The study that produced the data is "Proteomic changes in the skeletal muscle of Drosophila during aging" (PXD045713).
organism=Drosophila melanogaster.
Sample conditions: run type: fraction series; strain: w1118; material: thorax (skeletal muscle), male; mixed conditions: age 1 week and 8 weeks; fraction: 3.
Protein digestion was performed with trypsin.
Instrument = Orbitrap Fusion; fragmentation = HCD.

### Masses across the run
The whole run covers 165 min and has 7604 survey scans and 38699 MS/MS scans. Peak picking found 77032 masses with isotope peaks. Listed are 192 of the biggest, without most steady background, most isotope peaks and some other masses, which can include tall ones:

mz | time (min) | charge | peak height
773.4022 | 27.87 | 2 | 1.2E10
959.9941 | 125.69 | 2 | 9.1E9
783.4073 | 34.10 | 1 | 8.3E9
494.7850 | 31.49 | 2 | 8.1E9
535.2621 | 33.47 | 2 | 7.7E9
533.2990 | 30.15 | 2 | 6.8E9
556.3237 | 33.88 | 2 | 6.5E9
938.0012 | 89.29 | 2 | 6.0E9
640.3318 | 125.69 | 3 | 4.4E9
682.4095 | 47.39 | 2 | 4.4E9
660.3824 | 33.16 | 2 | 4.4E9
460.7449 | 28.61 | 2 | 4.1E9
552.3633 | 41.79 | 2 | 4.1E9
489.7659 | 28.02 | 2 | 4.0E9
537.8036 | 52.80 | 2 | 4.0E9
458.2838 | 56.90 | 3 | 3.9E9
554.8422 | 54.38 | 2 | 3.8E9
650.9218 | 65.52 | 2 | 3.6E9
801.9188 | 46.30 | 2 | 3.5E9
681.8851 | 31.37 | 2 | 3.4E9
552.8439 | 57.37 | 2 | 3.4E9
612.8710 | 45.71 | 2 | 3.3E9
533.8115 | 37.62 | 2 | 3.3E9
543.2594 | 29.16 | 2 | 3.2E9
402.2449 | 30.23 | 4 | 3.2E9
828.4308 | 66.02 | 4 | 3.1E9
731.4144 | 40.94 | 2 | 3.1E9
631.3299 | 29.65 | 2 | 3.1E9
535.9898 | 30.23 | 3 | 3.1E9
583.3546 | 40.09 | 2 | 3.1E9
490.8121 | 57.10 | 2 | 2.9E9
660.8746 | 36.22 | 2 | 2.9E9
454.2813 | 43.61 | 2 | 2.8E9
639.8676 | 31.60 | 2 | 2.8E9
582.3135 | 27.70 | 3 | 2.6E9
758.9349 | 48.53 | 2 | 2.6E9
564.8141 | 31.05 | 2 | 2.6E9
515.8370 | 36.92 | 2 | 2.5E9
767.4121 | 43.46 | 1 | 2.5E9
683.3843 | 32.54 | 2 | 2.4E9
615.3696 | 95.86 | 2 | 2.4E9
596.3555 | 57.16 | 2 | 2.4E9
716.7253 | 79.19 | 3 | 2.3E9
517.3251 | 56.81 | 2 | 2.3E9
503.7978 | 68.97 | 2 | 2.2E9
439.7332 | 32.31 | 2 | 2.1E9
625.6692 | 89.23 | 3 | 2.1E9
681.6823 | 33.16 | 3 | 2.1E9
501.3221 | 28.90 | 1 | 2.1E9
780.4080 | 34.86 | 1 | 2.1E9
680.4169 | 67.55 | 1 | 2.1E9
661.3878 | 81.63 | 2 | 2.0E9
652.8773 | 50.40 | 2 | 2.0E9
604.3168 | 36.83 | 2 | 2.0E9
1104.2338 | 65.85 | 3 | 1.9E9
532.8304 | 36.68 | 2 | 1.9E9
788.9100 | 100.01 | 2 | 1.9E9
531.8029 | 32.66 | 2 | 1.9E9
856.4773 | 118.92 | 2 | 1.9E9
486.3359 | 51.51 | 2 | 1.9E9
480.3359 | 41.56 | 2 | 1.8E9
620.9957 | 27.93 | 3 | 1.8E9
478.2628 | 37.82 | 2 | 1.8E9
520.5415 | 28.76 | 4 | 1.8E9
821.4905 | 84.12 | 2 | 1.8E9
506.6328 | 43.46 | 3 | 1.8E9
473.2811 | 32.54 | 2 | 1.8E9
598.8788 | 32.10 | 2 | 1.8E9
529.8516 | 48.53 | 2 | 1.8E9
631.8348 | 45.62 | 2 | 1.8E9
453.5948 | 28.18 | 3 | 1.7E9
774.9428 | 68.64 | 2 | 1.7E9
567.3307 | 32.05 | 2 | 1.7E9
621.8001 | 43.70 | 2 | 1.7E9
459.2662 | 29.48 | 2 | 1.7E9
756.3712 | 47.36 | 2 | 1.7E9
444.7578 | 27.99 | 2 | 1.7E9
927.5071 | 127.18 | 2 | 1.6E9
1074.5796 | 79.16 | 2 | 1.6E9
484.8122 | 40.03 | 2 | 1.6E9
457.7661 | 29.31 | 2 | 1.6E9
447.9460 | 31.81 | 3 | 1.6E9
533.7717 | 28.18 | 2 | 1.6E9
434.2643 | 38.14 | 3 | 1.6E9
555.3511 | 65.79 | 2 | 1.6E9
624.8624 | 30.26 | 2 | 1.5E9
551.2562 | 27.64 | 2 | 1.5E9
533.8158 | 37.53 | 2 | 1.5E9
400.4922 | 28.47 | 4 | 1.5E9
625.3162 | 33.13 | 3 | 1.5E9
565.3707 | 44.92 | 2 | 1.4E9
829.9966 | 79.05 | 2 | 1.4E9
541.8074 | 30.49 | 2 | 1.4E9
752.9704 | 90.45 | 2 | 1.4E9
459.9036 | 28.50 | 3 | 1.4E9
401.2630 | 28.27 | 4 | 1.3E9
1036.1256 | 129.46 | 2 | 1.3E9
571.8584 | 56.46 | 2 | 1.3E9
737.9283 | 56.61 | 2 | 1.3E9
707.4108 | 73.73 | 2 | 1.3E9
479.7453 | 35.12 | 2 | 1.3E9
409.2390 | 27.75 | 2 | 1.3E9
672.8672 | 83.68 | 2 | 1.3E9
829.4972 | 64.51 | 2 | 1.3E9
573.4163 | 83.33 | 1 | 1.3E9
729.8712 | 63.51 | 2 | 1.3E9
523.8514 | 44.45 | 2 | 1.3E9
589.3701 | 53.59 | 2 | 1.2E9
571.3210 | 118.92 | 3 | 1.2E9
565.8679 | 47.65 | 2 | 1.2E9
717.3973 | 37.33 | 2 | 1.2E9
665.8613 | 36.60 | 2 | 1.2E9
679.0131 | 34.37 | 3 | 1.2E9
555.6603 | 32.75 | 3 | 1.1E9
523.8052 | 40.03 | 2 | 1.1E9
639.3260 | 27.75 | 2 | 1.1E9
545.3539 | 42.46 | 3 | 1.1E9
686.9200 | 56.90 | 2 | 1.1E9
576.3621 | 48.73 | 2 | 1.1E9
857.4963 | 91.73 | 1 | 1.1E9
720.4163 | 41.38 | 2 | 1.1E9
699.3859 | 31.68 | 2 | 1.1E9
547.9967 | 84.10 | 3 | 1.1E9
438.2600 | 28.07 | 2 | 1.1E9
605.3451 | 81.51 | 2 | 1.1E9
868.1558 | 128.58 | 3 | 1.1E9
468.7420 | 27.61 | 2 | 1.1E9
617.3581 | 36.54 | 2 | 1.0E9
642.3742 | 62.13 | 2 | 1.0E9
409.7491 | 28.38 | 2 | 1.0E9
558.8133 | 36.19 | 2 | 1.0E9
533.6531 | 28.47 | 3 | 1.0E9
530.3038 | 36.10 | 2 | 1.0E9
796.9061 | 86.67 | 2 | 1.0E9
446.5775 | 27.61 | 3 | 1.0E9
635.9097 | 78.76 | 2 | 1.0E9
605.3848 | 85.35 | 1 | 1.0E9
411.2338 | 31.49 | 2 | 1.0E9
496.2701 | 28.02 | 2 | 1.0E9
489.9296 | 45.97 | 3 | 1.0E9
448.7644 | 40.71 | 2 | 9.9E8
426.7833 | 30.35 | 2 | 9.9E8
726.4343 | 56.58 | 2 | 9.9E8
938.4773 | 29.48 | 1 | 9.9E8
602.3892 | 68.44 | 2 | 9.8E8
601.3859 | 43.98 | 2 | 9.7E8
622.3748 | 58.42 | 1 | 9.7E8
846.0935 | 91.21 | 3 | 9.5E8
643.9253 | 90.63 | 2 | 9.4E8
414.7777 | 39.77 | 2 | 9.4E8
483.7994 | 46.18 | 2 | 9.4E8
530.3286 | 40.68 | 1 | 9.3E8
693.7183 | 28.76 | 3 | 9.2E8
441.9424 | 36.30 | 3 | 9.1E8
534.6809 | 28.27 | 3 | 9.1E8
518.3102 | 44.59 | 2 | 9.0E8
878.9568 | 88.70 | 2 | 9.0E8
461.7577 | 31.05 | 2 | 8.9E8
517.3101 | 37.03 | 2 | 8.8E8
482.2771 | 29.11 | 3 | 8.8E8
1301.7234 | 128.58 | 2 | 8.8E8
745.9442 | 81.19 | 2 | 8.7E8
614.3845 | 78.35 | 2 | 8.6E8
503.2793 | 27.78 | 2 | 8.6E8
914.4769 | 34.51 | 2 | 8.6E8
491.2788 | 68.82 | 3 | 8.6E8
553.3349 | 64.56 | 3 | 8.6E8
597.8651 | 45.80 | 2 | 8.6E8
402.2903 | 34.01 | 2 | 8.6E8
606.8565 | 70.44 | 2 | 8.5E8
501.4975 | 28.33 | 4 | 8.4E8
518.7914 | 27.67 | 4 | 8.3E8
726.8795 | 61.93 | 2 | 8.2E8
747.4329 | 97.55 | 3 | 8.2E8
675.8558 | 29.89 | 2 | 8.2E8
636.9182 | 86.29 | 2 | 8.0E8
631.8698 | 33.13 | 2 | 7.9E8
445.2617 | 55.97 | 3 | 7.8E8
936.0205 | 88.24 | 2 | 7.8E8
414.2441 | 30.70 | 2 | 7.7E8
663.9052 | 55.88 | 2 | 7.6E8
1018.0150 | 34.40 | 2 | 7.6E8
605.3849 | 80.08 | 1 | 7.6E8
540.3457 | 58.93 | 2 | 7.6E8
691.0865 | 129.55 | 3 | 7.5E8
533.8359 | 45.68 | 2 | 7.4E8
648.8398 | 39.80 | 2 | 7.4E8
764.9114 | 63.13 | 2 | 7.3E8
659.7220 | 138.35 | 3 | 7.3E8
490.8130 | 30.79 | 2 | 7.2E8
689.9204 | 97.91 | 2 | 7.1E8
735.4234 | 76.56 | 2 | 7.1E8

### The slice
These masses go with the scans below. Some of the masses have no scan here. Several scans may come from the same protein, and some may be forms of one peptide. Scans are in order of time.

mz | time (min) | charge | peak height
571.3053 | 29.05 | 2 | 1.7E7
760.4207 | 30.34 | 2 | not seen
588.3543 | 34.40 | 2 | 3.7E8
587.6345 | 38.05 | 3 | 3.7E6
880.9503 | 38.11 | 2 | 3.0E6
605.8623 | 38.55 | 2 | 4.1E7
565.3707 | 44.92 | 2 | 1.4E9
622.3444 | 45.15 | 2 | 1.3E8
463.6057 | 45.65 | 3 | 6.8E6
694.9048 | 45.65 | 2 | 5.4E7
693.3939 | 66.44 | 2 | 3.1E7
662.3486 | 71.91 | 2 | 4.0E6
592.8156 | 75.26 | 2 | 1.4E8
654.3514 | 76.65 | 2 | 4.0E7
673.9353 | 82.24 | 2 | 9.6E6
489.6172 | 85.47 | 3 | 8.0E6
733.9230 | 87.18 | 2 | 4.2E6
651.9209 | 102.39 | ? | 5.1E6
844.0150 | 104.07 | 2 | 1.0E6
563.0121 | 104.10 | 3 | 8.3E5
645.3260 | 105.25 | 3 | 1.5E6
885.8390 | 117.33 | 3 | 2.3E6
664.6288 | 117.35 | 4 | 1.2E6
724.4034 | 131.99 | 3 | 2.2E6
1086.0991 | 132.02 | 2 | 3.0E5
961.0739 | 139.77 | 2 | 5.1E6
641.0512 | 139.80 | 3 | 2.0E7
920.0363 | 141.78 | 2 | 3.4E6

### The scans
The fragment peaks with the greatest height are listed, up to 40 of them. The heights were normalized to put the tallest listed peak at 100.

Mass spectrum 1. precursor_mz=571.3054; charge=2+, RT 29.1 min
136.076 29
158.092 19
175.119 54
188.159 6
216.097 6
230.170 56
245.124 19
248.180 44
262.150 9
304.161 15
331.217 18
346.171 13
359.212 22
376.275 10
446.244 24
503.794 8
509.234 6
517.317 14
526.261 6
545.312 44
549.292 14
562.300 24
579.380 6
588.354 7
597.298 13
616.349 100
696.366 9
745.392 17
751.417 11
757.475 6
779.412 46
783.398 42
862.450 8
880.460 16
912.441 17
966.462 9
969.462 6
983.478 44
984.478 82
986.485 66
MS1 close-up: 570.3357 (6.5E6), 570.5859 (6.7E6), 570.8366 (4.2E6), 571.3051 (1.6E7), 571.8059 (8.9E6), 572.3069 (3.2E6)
Annotation:
* 175.119 = y1+
* 262.150 = y2+
* 526.261 = y4+
* 597.298 = y5+
* 696.366 = y6+
* 783.398 = y7+
* 359.212 = b1+
* 446.244 = b2+
* 545.312 = b3+
* 616.349 = b4+
* 779.412 = b5+
* 880.460 = b6+
* 158.092 = y1-NH3+
* 245.124 = y2-NH3+
* 346.171 = y3-NH3+
* 509.234 = y4-NH3+
* 862.450 = b6-H2O+
* 331.217 = a1+
* 517.317 = a3+
* 588.354 = a4+
* 751.417 = a5+
* 562.300 = precursor-H2O++
* 136.076 = imm(Y)
* 230.170 = tag ion
Candidate peptides: {"[+229.1629]-ESVAYTSR": "very strong, 99%"}
From: Tyrosine-protein phosphatase 10D (Ptp10D, P35992)

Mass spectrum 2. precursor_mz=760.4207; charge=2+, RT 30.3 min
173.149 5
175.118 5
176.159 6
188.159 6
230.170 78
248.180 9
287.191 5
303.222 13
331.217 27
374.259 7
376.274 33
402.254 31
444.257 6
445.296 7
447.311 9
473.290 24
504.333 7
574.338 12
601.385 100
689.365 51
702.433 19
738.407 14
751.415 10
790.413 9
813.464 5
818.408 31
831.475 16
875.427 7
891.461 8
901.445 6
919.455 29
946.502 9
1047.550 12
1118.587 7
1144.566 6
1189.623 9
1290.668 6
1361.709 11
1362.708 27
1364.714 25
Annotation:
* 376.274 = y1+
* 447.311 = y2+
* 504.333 = y3+
* 601.385 = y4+
* 702.433 = y5+
* 831.475 = y6+
* 946.502 = y7+
* 1047.550 = y8+
* 1118.587 = y9+
* 1189.623 = y10+
* 331.217 = b1+
* 402.254 = b2+
* 473.290 = b3+
* 574.338 = b4+
* 689.365 = b5+
* 818.408 = b6+
* 919.455 = b7+
* 1144.566 = b10+
* 813.464 = y6-H2O+
* 901.445 = b7-H2O+
* 303.222 = a1+
* 374.259 = a2+
* 445.296 = a3+
* 790.413 = a6+
* 891.461 = a7+
* 751.415 = precursor-H2O++
* 230.170 = tag ion
Candidate peptides: {"[+229.1629]-TAATDETPGAK[+229.1629]": "very strong, 99%"}
From: Chromodomain-helicase-DNA-binding protein 1 (Chd1, Q7KU24)

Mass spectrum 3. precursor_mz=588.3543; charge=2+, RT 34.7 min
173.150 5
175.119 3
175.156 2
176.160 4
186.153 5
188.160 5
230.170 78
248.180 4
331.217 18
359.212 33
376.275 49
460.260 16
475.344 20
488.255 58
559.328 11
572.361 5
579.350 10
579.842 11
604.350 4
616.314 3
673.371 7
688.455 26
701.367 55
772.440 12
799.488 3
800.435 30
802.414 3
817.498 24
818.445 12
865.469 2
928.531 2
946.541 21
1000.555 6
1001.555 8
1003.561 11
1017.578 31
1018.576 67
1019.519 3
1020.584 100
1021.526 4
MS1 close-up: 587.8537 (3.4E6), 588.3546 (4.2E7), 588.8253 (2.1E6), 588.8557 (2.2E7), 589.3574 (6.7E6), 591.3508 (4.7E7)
Annotation: none made
Candidate peptides: unidentified

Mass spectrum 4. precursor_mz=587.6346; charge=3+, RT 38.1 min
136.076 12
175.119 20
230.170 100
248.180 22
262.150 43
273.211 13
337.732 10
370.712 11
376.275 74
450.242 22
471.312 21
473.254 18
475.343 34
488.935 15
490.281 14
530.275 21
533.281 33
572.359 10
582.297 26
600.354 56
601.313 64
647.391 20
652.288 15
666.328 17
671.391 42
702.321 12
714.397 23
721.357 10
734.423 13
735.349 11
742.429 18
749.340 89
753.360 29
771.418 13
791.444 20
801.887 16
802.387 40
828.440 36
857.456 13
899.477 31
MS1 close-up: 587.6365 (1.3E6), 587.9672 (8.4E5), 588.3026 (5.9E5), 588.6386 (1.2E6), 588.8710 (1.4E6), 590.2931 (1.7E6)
Annotation:
* 175.119 = y1+
* 262.150 = y2+
* 652.288 = y6+
* 749.340 = y7+
* 473.254 = b2+
* 601.313 = b3+
* 714.397 = b4+
* 828.440 = b5+
* 899.477 = b6+
* 230.170 = tag ion
Candidate peptides: {"[+229.1629]-DQQLNALPSSTDSR": "very strong, 99%"}
From: Protein spindle-F (spn-F, Q9V9Y9)

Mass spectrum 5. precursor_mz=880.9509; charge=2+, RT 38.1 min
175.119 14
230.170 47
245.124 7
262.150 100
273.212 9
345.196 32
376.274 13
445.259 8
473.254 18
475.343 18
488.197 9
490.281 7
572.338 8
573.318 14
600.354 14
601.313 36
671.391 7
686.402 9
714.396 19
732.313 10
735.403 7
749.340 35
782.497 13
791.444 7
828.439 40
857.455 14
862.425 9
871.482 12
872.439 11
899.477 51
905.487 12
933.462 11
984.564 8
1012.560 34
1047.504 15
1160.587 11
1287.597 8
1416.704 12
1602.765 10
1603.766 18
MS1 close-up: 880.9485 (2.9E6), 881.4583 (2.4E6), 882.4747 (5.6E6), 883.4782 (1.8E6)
The same neutral mass as scan 4, at another charge and at about the same time. Recurring here: scan 4's b2+, b3+, b4+, b5+, b6+, y1+, y2+ and y7+.
Annotation:
* 175.119 = y1+
* 262.150 = y2+
* 749.340 = y7+
* 862.425 = y8+
* 933.462 = y9+
* 1047.504 = y10+
* 1160.587 = y11+
* 1416.704 = y13+
* 345.196 = b1+
* 473.254 = b2+
* 601.313 = b3+
* 714.396 = b4+
* 828.439 = b5+
* 899.477 = b6+
* 1012.560 = b7+
* 245.124 = y2-NH3+
* 732.313 = y7-NH3+
* 445.259 = a2+
* 573.318 = a3+
* 686.402 = a4+
* 871.482 = a6+
* 984.564 = a7+
* 872.439 = precursor-NH3++
* 488.197 = int. PSSTD
* 230.170 = tag ion
Candidate peptides: {"[+229.1629]-DQQLNALPSSTDSR": "very strong, 99%"}
From: Protein spindle-F (spn-F, Q9V9Y9)

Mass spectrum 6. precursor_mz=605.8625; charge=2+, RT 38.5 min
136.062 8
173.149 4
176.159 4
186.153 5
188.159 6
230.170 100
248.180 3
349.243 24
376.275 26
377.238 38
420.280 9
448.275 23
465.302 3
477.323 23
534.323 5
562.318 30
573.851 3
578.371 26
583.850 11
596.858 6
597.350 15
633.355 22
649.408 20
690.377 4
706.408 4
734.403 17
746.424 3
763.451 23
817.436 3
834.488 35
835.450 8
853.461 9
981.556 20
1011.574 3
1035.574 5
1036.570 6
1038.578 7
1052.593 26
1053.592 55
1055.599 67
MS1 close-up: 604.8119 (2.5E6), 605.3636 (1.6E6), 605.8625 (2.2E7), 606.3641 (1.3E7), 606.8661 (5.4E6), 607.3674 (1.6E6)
Annotation:
* 376.275 = y1+
* 477.323 = y2+
* 578.371 = y3+
* 649.408 = y4+
* 763.451 = y5+
* 834.488 = y6+
* 377.238 = b1+
* 448.275 = b2+
* 562.318 = b3+
* 633.355 = b4+
* 734.403 = b5+
* 835.450 = b6+
* 746.424 = y5-NH3+
* 817.436 = b6-H2O+
* 349.243 = a1+
* 420.280 = a2+
* 534.323 = a3+
* 706.408 = a5+
* 596.858 = precursor-H2O++
* 597.350 = precursor-NH3++
* 230.170 = tag ion
Candidate peptides: {"[+229.1629]-FANATTK[+229.1629]": "very strong, 99%"}
From: Protein phosphatase 1 regulatory subunit 12B (Mbs, M9NEB2)

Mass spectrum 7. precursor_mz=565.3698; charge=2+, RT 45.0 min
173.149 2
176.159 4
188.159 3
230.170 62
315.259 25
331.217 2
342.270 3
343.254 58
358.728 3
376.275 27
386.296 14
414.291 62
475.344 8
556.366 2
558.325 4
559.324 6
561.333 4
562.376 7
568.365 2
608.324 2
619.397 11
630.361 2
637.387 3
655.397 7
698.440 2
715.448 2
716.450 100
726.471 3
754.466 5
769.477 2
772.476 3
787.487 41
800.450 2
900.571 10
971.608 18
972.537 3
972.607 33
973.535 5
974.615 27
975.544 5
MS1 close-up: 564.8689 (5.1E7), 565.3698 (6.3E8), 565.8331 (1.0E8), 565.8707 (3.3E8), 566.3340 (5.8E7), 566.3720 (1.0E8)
Annotation:
* 376.275 = y1+
* 475.344 = y2+
* 562.376 = y3+
* 619.397 = y4+
* 716.450 = y5+
* 358.728 = y5++
* 787.487 = y6+
* 343.254 = b1+
* 414.291 = b2+
* 568.365 = b4+
* 655.397 = b5+
* 754.466 = b6+
* 698.440 = y5-H2O+
* 769.477 = y6-H2O+
* 637.387 = b5-H2O+
* 315.259 = a1+
* 386.296 = a2+
* 726.471 = a6+
* 556.366 = precursor-H2O++
* 230.170 = tag ion
Candidate peptides: {"[+229.1629]-LAPGSVK[+229.1629]": "very strong, 99%"}
From: GH21596p (Dmel\CG5023, Q9I7J0)

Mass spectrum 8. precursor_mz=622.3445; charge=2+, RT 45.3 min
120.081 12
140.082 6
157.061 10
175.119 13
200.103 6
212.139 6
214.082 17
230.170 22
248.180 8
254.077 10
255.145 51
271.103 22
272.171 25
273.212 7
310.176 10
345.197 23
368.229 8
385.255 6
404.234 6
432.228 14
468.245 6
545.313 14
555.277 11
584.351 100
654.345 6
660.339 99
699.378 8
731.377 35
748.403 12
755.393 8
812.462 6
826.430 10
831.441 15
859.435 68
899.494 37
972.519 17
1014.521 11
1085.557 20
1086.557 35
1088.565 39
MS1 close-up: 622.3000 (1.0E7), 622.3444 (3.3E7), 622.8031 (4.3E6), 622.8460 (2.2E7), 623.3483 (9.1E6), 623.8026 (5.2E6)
Annotation:
* 175.119 = y1+
* 272.171 = y2+
* 385.255 = y3+
* 584.351 = y5+
* 699.378 = y6+
* 812.462 = y7+
* 899.494 = y8+
* 345.197 = b1+
* 432.228 = b2+
* 545.313 = b3+
* 660.339 = b4+
* 731.377 = b5+
* 859.435 = b6+
* 972.519 = b7+
* 255.145 = y2-NH3+
* 368.229 = y3-NH3+
* 404.234 = a2+
* 831.441 = a6+
* 200.103 = int. AQ
* 230.170 = tag ion
Candidate peptides: {"[+229.1629]-DSLDAQLPR": "very strong, 99%"}
From: Uncharacterized protein CG45078 (CG45078, C0HK94)

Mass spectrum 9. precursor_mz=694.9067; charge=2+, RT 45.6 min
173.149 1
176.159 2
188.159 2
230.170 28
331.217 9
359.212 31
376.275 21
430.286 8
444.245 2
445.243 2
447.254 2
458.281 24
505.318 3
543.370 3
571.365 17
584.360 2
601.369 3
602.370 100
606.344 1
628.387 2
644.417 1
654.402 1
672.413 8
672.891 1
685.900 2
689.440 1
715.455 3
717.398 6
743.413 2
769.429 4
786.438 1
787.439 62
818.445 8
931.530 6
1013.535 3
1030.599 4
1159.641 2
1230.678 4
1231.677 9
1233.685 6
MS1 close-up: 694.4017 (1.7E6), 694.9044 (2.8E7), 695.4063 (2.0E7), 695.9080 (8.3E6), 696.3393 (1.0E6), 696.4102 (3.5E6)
Annotation:
* 376.275 = y1+
* 505.318 = y2+
* 602.370 = y3+
* 717.398 = y4+
* 818.445 = y5+
* 931.530 = y6+
* 1030.599 = y7+
* 359.212 = b1+
* 458.281 = b2+
* 571.365 = b3+
* 672.413 = b4+
* 787.439 = b5+
* 1013.535 = b7+
* 584.360 = y3-H2O+
* 654.402 = b4-H2O+
* 769.429 = b5-H2O+
* 331.217 = a1+
* 430.286 = a2+
* 543.370 = a3+
* 644.417 = a4+
* 685.900 = precursor-H2O++
* 230.170 = tag ion
Candidate peptides: {"[+229.1629]-EVLTDPEK[+229.1629]": "very strong, 99%"}
From: LD25575p (P58IPK, Q9VHA8)

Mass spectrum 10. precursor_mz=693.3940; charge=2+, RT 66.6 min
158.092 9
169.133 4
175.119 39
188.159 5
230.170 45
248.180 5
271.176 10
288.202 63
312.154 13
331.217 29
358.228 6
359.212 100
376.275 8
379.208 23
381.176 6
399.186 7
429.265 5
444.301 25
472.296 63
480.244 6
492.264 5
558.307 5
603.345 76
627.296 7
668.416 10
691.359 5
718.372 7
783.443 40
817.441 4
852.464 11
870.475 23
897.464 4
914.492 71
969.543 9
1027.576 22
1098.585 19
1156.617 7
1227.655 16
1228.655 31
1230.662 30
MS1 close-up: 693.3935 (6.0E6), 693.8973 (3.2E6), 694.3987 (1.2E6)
Annotation:
* 175.119 = y1+
* 288.202 = y2+
* 603.345 = y5+
* 718.372 = y6+
* 817.441 = y7+
* 914.492 = y8+
* 1027.576 = y9+
* 359.212 = b1+
* 472.296 = b2+
* 668.416 = b4+
* 783.443 = b5+
* 870.475 = b6+
* 969.543 = b7+
* 1098.585 = b8+
* 158.092 = y1-NH3+
* 271.176 = y2-NH3+
* 897.464 = y8-NH3+
* 852.464 = b6-H2O+
* 331.217 = a1+
* 444.301 = a2+
* 312.154 = int. PVD
* 399.186 = int. PVDS
* 627.296 = int. PVDSVE
* 230.170 = tag ion
Candidate peptides: {"[+229.1629]-EIPVDSVEIR": "very strong, 99%"}
From: Eukaryotic translation initiation factor 3 subunit B (eIF3b, Q0E940)

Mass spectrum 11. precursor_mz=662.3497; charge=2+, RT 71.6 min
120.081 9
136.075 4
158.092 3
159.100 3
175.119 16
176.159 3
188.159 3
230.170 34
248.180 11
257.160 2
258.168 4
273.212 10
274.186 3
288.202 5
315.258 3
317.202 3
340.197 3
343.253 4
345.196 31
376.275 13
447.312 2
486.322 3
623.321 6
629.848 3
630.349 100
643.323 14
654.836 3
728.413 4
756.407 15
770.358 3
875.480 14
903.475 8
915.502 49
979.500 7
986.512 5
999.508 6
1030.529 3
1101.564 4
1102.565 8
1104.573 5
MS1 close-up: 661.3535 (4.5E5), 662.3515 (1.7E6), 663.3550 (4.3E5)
Annotation:
* 175.119 = y1+
* 274.186 = y2+
* 979.500 = y8+
* 345.196 = b1+
* 643.323 = b4+
* 756.407 = b5+
* 903.475 = b6+
* 158.092 = y1-NH3+
* 257.160 = y2-NH3+
* 915.502 = y8-CH4SO+
* 986.512 = b7-CH4SO+
* 317.202 = a1+
* 728.413 = a5+
* 875.480 = a6+
* 630.349 = precursor-CH4SO++
* 120.081 = imm(F)
* 230.170 = tag ion
Candidate peptides: {"[+229.1629]-DPSNLFM[+15.9949]VR": "very strong, 99%"}
From: 26S proteasome non-ATPase regulatory subunit 2 (Rpn1, Q9VW54)

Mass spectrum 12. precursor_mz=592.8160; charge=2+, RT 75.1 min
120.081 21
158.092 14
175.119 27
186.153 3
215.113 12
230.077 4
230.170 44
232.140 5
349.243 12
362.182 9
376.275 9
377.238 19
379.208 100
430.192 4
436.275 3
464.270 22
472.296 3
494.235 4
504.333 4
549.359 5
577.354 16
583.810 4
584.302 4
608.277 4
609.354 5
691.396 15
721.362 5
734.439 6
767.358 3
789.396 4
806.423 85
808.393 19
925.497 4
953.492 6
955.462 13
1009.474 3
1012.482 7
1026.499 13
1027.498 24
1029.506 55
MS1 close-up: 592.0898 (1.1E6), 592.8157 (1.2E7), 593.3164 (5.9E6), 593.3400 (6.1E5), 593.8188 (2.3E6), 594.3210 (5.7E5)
Annotation:
* 175.119 = y1+
* 232.140 = y2+
* 379.208 = y3+
* 494.235 = y4+
* 608.277 = y5+
* 721.362 = y6+
* 808.393 = y7+
* 377.238 = b1+
* 464.270 = b2+
* 577.354 = b3+
* 691.396 = b4+
* 806.423 = b5+
* 953.492 = b6+
* 158.092 = y1-NH3+
* 215.113 = y2-NH3+
* 362.182 = y3-NH3+
* 789.396 = b5-NH3+
* 349.243 = a1+
* 436.275 = a2+
* 549.359 = a3+
* 925.497 = a6+
* 583.810 = precursor-H2O++
* 584.302 = precursor-NH3++
* 230.077 = int. ND
* 430.192 = int. SLND
* 120.081 = imm(F)
* 230.170 = tag ion
Candidate peptides: {"[+229.1629]-FSLNDFGR": "very strong, 99%"}
From: Cuticular protein 97Eb (Cpr97Eb, Q9VB81)

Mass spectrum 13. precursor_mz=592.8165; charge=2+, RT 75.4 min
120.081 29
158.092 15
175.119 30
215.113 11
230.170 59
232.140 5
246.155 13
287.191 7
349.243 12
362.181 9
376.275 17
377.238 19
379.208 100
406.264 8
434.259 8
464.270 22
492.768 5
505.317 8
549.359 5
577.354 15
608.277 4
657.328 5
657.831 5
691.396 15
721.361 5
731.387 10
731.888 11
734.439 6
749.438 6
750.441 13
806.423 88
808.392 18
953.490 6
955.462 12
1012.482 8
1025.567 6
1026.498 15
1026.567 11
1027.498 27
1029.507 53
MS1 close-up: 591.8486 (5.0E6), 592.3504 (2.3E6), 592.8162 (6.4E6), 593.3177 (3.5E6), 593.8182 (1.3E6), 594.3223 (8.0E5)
Same precursor as scan 12 and at about the same time. Shared peaks include scan 12's b5+, b6+, y1+, y2+, y3+, y5+, y6+ and y7+.
Annotation:
* 175.119 = y1+
* 232.140 = y2+
* 379.208 = y3+
* 608.277 = y5+
* 721.361 = y6+
* 808.392 = y7+
* 377.238 = b1+
* 464.270 = b2+
* 577.354 = b3+
* 691.396 = b4+
* 806.423 = b5+
* 953.490 = b6+
* 158.092 = y1-NH3+
* 215.113 = y2-NH3+
* 362.181 = y3-NH3+
* 349.243 = a1+
* 549.359 = a3+
* 120.081 = imm(F)
* 230.170 = tag ion
Candidate peptides: {"[+229.1629]-FSLNDFGR": "very strong, 99%"}
From: Cuticular protein 97Eb (Cpr97Eb, Q9VB81)

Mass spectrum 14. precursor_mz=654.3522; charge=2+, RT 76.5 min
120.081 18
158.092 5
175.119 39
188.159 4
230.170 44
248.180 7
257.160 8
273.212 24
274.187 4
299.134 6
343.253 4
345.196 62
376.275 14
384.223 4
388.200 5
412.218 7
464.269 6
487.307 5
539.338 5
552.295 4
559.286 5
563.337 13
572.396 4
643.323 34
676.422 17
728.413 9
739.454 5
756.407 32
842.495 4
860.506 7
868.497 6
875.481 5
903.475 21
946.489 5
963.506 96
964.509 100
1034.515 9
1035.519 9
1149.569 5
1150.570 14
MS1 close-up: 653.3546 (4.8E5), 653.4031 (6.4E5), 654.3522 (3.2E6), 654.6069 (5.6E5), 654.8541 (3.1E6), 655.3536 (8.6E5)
Relative to scan 11, this peptide measures about 15.99 Da lighter. Recurring here: that scan's b1+, b4+, b5+, b6+, y1+ and y2+. Moved by the same mass: that scan's y8+ to 963.506.
Annotation:
* 175.119 = y1+
* 274.187 = y2+
* 552.295 = y4+
* 963.506 = y8+
* 345.196 = b1+
* 643.323 = b4+
* 756.407 = b5+
* 903.475 = b6+
* 1034.515 = b7+
* 158.092 = y1-NH3+
* 257.160 = y2-NH3+
* 388.200 = y3-NH3+
* 728.413 = a5+
* 875.481 = a6+
* 299.134 = int. PSN
* 412.218 = int. PSNL
* 559.286 = int. PSNLF
* 120.081 = imm(F)
* 230.170 = tag ion
* 964.509 = y8+ 13C
* 1035.519 = b7+ 13C
Candidate peptides: {"[+229.1629]-DPSNLFMVR": "very strong, 99%"}
From: 26S proteasome non-ATPase regulatory subunit 2 (Rpn1, Q9VW54)

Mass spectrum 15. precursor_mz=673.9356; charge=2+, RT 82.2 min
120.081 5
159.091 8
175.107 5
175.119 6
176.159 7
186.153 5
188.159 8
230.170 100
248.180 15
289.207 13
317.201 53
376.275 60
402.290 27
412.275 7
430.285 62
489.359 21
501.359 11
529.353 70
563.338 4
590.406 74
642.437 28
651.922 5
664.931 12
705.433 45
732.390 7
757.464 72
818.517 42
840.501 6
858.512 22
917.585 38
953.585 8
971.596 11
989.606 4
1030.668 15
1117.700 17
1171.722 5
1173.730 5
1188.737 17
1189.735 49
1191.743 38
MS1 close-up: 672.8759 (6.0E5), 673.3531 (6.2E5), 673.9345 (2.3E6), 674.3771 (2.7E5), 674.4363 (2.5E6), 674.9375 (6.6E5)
Annotation:
* 376.275 = y1+
* 489.359 = y2+
* 590.406 = y3+
* 705.433 = y4+
* 818.517 = y5+
* 917.585 = y6+
* 1030.668 = y7+
* 317.201 = b1+
* 430.285 = b2+
* 529.353 = b3+
* 642.437 = b4+
* 757.464 = b5+
* 858.512 = b6+
* 971.596 = b7+
* 412.275 = b2-H2O+
* 840.501 = b6-H2O+
* 953.585 = b7-H2O+
* 289.207 = a1+
* 402.290 = a2+
* 501.359 = a3+
* 664.931 = precursor-H2O++
* 230.170 = tag ion
Candidate peptides: {"[+229.1629]-SIVIDTLK[+229.1629]": "very strong, 99%"}
From: 26S proteasome non-ATPase regulatory subunit 2 (Rpn1, Q9VW54)

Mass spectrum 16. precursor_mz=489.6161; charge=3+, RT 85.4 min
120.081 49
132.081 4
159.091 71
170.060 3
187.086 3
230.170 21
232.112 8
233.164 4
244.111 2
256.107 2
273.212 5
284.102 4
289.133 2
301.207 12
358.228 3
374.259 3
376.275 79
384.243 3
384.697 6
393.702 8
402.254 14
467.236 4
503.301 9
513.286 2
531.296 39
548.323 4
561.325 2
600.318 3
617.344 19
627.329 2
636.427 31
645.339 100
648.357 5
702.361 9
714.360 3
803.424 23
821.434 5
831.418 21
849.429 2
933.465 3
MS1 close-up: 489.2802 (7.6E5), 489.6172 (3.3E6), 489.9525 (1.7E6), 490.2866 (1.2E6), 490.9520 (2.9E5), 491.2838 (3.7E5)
Annotation:
* 376.275 = y1+
* 636.427 = y3+
* 301.207 = b1+
* 402.254 = b2+
* 531.296 = b3+
* 645.339 = b4+
* 831.418 = b5+
* 384.243 = b2-H2O+
* 513.286 = b3-H2O+
* 627.329 = b4-H2O+
* 273.212 = a1+
* 374.259 = a2+
* 503.301 = a3+
* 617.344 = a4+
* 803.424 = a5+
* 120.081 = imm(F)
* 159.091 = imm(W)
* 230.170 = tag ion
Candidate peptides: {"[+229.1629]-ATENWFIK[+229.1629]": "very strong, 98%"}
From: NADH dehydrogenase [ubiquinone] 1 beta subcomplex subunit 10 (ND-PDSW, Q9VQR2)

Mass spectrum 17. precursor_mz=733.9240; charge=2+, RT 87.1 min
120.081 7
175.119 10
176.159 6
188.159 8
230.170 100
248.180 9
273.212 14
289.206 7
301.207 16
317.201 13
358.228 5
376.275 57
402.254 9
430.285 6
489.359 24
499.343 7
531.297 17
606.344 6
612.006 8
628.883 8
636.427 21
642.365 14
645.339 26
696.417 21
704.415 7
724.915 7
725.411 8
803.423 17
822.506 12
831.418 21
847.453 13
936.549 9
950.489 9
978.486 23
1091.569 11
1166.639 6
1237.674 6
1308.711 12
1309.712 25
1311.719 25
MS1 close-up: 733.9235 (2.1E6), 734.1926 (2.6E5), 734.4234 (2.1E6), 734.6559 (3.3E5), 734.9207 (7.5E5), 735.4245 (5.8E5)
Same neutral mass as scan 16, in a different charge state, but 2 min later. Shared peaks include that scan's b1+, b2+, b3+, b4+, b5+, y1+ and y3+.
Annotation:
* 376.275 = y1+
* 489.359 = y2+
* 636.427 = y3+
* 822.506 = y4+
* 936.549 = y5+
* 1166.639 = y7+
* 301.207 = b1+
* 402.254 = b2+
* 531.297 = b3+
* 645.339 = b4+
* 831.418 = b5+
* 978.486 = b6+
* 1091.569 = b7+
* 273.212 = a1+
* 803.423 = a5+
* 950.489 = a6+
* 724.915 = precursor-H2O++
* 725.411 = precursor-NH3++
* 120.081 = imm(F)
* 230.170 = tag ion
Candidate peptides: {"[+229.1629]-ATENWFIK[+229.1629]": "very strong, 99%"}
From: NADH dehydrogenase [ubiquinone] 1 beta subcomplex subunit 10 (ND-PDSW, Q9VQR2)

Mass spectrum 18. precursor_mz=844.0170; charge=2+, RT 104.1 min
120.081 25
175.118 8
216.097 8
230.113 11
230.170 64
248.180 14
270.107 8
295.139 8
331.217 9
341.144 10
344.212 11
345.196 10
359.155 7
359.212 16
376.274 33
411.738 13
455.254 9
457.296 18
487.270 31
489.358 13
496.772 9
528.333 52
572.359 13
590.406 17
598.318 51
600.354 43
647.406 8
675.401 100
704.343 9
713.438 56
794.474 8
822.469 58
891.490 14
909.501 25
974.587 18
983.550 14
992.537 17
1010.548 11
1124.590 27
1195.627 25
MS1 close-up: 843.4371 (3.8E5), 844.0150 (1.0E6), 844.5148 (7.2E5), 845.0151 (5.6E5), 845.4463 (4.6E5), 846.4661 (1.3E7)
Annotation:
* 376.274 = y1+
* 489.358 = y2+
* 590.406 = y3+
* 974.587 = y7+
* 359.212 = b1+
* 487.270 = b2+
* 600.354 = b3+
* 713.438 = b4+
* 331.217 = a1+
* 572.359 = a3+
* 230.170 = tag ion
Candidate peptides: {"[+229.1629]-EQLLMPGVTLK[+229.1629]": "very strong, 99%"}
From: Larval serum protein 1 alpha chain (Lsp1alpha, P11995)

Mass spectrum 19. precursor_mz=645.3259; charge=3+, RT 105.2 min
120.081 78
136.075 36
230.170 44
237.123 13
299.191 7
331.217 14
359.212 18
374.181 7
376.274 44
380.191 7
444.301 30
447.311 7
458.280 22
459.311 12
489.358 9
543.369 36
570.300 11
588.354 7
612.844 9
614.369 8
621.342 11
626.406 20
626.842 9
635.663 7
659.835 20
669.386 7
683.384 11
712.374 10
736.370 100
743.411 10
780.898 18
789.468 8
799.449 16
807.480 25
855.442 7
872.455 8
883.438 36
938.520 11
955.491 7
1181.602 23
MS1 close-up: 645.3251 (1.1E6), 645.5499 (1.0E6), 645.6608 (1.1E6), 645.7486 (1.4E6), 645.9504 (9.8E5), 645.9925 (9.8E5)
Annotation:
* 237.123 = y2+
* 374.181 = y3+
* 331.217 = b1+
* 444.301 = b2+
* 543.369 = b3+
* 807.480 = b5+
* 938.520 = b6+
* 1181.602 = b8+
* 659.835 = b9++
* 780.898 = b11++
* 626.406 = b4-H2O+
* 789.468 = b5-H2O+
* 380.191 = int. HLE
* 120.081 = imm(F)
* 136.075 = imm(Y)
* 230.170 = tag ion
Candidate peptides: {"[+229.1629]-TLVTYMQDHLEHFA": "very strong, 99%"}
From: GH19585p (BcDNA:GH19585, Q7JWR4)

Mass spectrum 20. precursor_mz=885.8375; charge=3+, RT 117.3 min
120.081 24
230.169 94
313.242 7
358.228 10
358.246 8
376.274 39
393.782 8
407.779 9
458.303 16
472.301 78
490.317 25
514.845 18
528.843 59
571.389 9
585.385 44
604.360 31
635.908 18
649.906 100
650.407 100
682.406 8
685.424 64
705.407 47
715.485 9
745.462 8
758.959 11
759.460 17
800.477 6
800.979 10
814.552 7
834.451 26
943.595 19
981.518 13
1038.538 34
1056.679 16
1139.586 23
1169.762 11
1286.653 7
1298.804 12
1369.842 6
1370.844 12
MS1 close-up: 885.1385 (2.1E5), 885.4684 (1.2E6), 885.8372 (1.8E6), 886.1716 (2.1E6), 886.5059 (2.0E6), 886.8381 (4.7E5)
Annotation:
* 376.274 = y1+
* 490.317 = y2+
* 604.360 = y3+
* 705.407 = y4+
* 834.451 = y5+
* 981.518 = y6+
* 1038.538 = y7+
* 1139.586 = y8+
* 1286.653 = y9+
* 358.228 = b1+
* 715.485 = b2+
* 358.246 = b2++
* 814.552 = b3+
* 407.779 = b3++
* 943.595 = b4+
* 472.301 = b4++
* 1056.679 = b5+
* 528.843 = b5++
* 1169.762 = b6+
* 585.385 = b6++
* 1298.804 = b7+
* 649.906 = b7++
* 1369.842 = b8+
* 685.424 = b8++
* 758.959 = b9++
* 800.477 = b10-H2O++
* 120.081 = imm(F)
* 230.169 = tag ion
* 650.407 = b7++ 13C
* 759.460 = b9++ 13C
* 800.979 = b10-H2O++ 13C
Candidate peptides: {"[+229.1629]-QK[+229.1629]VELLEAFTGFETNNK[+229.1629]": "very strong, 99%"}
From: Phospholipid scramblase (scramb1, Q9VT88)

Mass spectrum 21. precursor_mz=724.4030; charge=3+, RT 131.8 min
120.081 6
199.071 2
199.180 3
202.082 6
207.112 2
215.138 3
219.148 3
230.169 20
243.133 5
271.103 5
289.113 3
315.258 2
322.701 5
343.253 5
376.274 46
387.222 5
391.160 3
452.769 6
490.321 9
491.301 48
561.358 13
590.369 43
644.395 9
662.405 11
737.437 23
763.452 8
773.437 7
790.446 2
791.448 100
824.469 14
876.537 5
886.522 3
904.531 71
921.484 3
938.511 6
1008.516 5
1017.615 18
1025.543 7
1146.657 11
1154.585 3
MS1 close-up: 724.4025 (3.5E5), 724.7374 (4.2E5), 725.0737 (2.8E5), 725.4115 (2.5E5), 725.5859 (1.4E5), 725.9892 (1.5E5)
Annotation:
* 376.274 = y1+
* 491.301 = y2+
* 590.369 = y3+
* 737.437 = y4+
* 824.469 = y5+
* 938.511 = y6+
* 1025.543 = y7+
* 1154.585 = y8+
* 343.253 = b1+
* 490.321 = b2+
* 561.358 = b3+
* 662.405 = b4+
* 791.448 = b5+
* 904.531 = b6+
* 1017.615 = b7+
* 1146.657 = b8+
* 921.484 = y6-NH3+
* 1008.516 = y7-NH3+
* 644.395 = b4-H2O+
* 773.437 = b5-H2O+
* 886.522 = b6-H2O+
* 315.258 = a1+
* 763.452 = a5+
* 876.537 = a6+
* 202.082 = int. SN
* 215.138 = int. EL-CO
* 243.133 = int. EL
* 271.103 = int. SNS-H2O
* 289.113 = int. SNS
* 120.081 = imm(F)
* 230.169 = tag ion
Candidate peptides: {"[+229.1629]-LFATELLESNSFVDK[+229.1629]": "very strong, 99%"}
From: FI23914p1 (HIPP1, Q9VPB0)

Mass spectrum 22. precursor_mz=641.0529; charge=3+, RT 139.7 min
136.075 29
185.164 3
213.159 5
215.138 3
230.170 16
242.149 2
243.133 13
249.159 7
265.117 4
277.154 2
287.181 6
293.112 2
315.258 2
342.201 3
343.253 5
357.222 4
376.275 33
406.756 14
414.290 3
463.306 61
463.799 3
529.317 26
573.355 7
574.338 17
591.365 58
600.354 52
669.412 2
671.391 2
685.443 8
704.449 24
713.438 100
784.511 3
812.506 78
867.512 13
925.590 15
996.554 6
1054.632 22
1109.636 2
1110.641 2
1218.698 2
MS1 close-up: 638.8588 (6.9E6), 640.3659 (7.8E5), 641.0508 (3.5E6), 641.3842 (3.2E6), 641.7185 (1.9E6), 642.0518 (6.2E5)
Annotation:
* 376.275 = y1+
* 463.306 = y2+
* 591.365 = y3+
* 704.449 = y4+
* 867.512 = y5+
* 996.554 = y6+
* 1109.636 = y7+
* 343.253 = b1+
* 414.290 = b2+
* 529.317 = b3+
* 600.354 = b4+
* 713.438 = b5+
* 812.506 = b6+
* 925.590 = b7+
* 1054.632 = b8+
* 573.355 = y3-H2O+
* 574.338 = y3-NH3+
* 287.181 = y3-H2O++
* 315.258 = a1+
* 685.443 = a5+
* 784.511 = a6+
* 185.164 = int. IV-CO
* 213.159 = int. IV
* 215.138 = int. LE-CO
* 242.149 = int. LQ
* 243.133 = int. LE
* 249.159 = int. YL-CO
* 265.117 = int. EY-CO
* 277.154 = int. YL
* 293.112 = int. EY
* 342.201 = int. VLE
* 136.075 = imm(Y)
* 230.170 = tag ion
* 1110.641 = y7+ 13C
Candidate peptides: {"[+229.1629]-IADAIVLEYLQSK[+229.1629]": "very strong, 99%"}
From: Nopp140, isoform E (Nopp140, M9PFZ1)

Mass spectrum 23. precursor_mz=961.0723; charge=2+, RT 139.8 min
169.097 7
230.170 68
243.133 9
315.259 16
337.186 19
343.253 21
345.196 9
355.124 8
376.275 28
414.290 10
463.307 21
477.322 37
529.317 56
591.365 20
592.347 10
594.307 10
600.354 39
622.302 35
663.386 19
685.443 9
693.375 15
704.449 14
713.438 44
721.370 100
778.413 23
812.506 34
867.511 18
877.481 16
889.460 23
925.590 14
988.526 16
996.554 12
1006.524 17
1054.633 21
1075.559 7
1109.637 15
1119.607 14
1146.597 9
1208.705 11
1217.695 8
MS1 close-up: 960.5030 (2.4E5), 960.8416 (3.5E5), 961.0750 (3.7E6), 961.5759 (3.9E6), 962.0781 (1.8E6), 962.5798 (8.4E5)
The same neutral mass as scan 22, in a different charge state and at about the same time. Shared peaks include that scan's b8+, y1+, y2+, y3+, y4+, y5+, y6+ and y7+.
Annotation:
* 376.275 = y1+
* 463.307 = y2+
* 591.365 = y3+
* 704.449 = y4+
* 867.511 = y5+
* 996.554 = y6+
* 1109.637 = y7+
* 1208.705 = y8+
* 343.253 = b1+
* 414.290 = b2+
* 529.317 = b3+
* 600.354 = b4+
* 713.438 = b5+
* 812.506 = b6+
* 925.590 = b7+
* 1054.633 = b8+
* 1217.695 = b9+
* 315.259 = a1+
* 685.443 = a5+
* 243.133 = int. LE
* 230.170 = tag ion
Candidate peptides: {"[+229.1629]-IADAIVLEYLQSK[+229.1629]": "very strong, 99%"}
From: Nopp140, isoform E (Nopp140, M9PFZ1)

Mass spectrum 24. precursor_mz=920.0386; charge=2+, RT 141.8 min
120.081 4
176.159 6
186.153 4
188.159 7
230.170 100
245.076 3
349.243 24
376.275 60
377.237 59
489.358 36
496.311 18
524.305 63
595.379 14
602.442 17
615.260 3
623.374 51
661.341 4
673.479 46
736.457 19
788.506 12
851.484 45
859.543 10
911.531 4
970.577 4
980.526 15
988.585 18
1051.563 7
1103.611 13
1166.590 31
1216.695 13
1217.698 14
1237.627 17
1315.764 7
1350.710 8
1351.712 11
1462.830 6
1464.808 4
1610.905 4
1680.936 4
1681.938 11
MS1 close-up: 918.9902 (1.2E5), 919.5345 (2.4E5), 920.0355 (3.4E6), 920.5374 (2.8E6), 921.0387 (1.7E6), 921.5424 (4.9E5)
Annotation:
* 376.275 = y1+
* 489.358 = y2+
* 602.442 = y3+
* 673.479 = y4+
* 788.506 = y5+
* 859.543 = y6+
* 988.585 = y7+
* 1103.611 = y8+
* 1216.695 = y9+
* 1315.764 = y10+
* 1462.830 = y11+
* 377.237 = b1+
* 524.305 = b2+
* 623.374 = b3+
* 736.457 = b4+
* 851.484 = b5+
* 980.526 = b6+
* 1051.563 = b7+
* 1166.590 = b8+
* 1237.627 = b9+
* 1350.710 = b10+
* 970.577 = y7-H2O+
* 349.243 = a1+
* 496.311 = a2+
* 595.379 = a3+
* 245.076 = int. DE
* 120.081 = imm(F)
* 230.170 = tag ion
* 1217.698 = y9+ 13C
* 1351.712 = b10+ 13C
Candidate peptides: {"[+229.1629]-FFVLDEADALLK[+229.1629]": "very strong, 99%"}
From: ATP-dependent RNA helicase Ddx1 (Ddx1, Q9VNV3)

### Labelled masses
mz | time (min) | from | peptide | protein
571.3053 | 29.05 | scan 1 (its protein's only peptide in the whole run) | [+229.1629]-ESVAYTSR | Ptp10D (rests on one peptide)
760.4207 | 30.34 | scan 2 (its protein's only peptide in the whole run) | [+229.1629]-TAATDETPGAK[+229.1629] | Chd1 (rests on one peptide)
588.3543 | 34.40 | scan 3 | unlabelled | -
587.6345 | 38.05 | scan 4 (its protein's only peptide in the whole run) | [+229.1629]-DQQLNALPSSTDSR | spn-F (rests on one peptide)
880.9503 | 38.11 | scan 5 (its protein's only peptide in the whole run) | [+229.1629]-DQQLNALPSSTDSR | spn-F (rests on one peptide)
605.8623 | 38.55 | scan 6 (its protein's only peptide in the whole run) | [+229.1629]-FANATTK[+229.1629] | Mbs (rests on one peptide)
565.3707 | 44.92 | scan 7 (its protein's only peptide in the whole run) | [+229.1629]-LAPGSVK[+229.1629] | GH21596p (Q9I7J0) (rests on one peptide)
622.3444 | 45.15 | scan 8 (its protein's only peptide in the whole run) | [+229.1629]-DSLDAQLPR | CG45078 (rests on one peptide)
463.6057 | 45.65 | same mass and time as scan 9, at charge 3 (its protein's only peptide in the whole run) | [+229.1629]-EVLTDPEK[+229.1629] | P58IPK (rests on one peptide)
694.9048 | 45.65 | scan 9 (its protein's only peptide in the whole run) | [+229.1629]-EVLTDPEK[+229.1629] | P58IPK (rests on one peptide)
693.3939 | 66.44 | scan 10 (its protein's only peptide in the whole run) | [+229.1629]-EIPVDSVEIR | eIF3b (rests on one peptide)
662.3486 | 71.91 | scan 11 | [+229.1629]-DPSNLFM[+15.9949]VR | Rpn1
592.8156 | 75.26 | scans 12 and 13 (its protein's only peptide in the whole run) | [+229.1629]-FSLNDFGR | Cpr97Eb (rests on one peptide)
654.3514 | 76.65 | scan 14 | [+229.1629]-DPSNLFMVR | Rpn1
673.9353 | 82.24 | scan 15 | [+229.1629]-SIVIDTLK[+229.1629] | Rpn1
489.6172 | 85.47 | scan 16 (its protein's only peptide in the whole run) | [+229.1629]-ATENWFIK[+229.1629] | ND-PDSW (rests on one peptide)
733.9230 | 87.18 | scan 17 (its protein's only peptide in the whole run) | [+229.1629]-ATENWFIK[+229.1629] | ND-PDSW (rests on one peptide)
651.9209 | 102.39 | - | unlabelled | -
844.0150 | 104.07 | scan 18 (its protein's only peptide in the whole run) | [+229.1629]-EQLLMPGVTLK[+229.1629] | Lsp1alpha (rests on one peptide)
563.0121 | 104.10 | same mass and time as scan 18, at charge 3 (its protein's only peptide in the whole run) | [+229.1629]-EQLLMPGVTLK[+229.1629] | Lsp1alpha (rests on one peptide)
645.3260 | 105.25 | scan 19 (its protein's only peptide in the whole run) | [+229.1629]-TLVTYMQDHLEHFA | GH19585p (Q7JWR4) (rests on one peptide)
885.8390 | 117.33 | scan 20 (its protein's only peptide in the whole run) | [+229.1629]-QK[+229.1629]VELLEAFTGFETNNK[+229.1629] | scramb1 (rests on one peptide)
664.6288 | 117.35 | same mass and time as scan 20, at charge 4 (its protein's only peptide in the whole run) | [+229.1629]-QK[+229.1629]VELLEAFTGFETNNK[+229.1629] | scramb1 (rests on one peptide)
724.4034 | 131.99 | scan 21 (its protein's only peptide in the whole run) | [+229.1629]-LFATELLESNSFVDK[+229.1629] | HIPP1 (rests on one peptide)
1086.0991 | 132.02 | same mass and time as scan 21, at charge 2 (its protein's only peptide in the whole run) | [+229.1629]-LFATELLESNSFVDK[+229.1629] | HIPP1 (rests on one peptide)
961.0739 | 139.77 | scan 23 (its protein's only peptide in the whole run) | [+229.1629]-IADAIVLEYLQSK[+229.1629] | Nopp140 (rests on one peptide)
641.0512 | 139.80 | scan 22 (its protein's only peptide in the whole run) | [+229.1629]-IADAIVLEYLQSK[+229.1629] | Nopp140 (rests on one peptide)
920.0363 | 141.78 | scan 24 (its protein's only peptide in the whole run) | [+229.1629]-FFVLDEADALLK[+229.1629] | Ddx1 (rests on one peptide)

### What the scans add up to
- Scans 11, 14 and 15: 2 peptides of 26S proteasome non-ATPase regulatory subunit 2 (Rpn1, Q9VW54). These scans cover residues 491-498 and 766-774 of its 919 residues.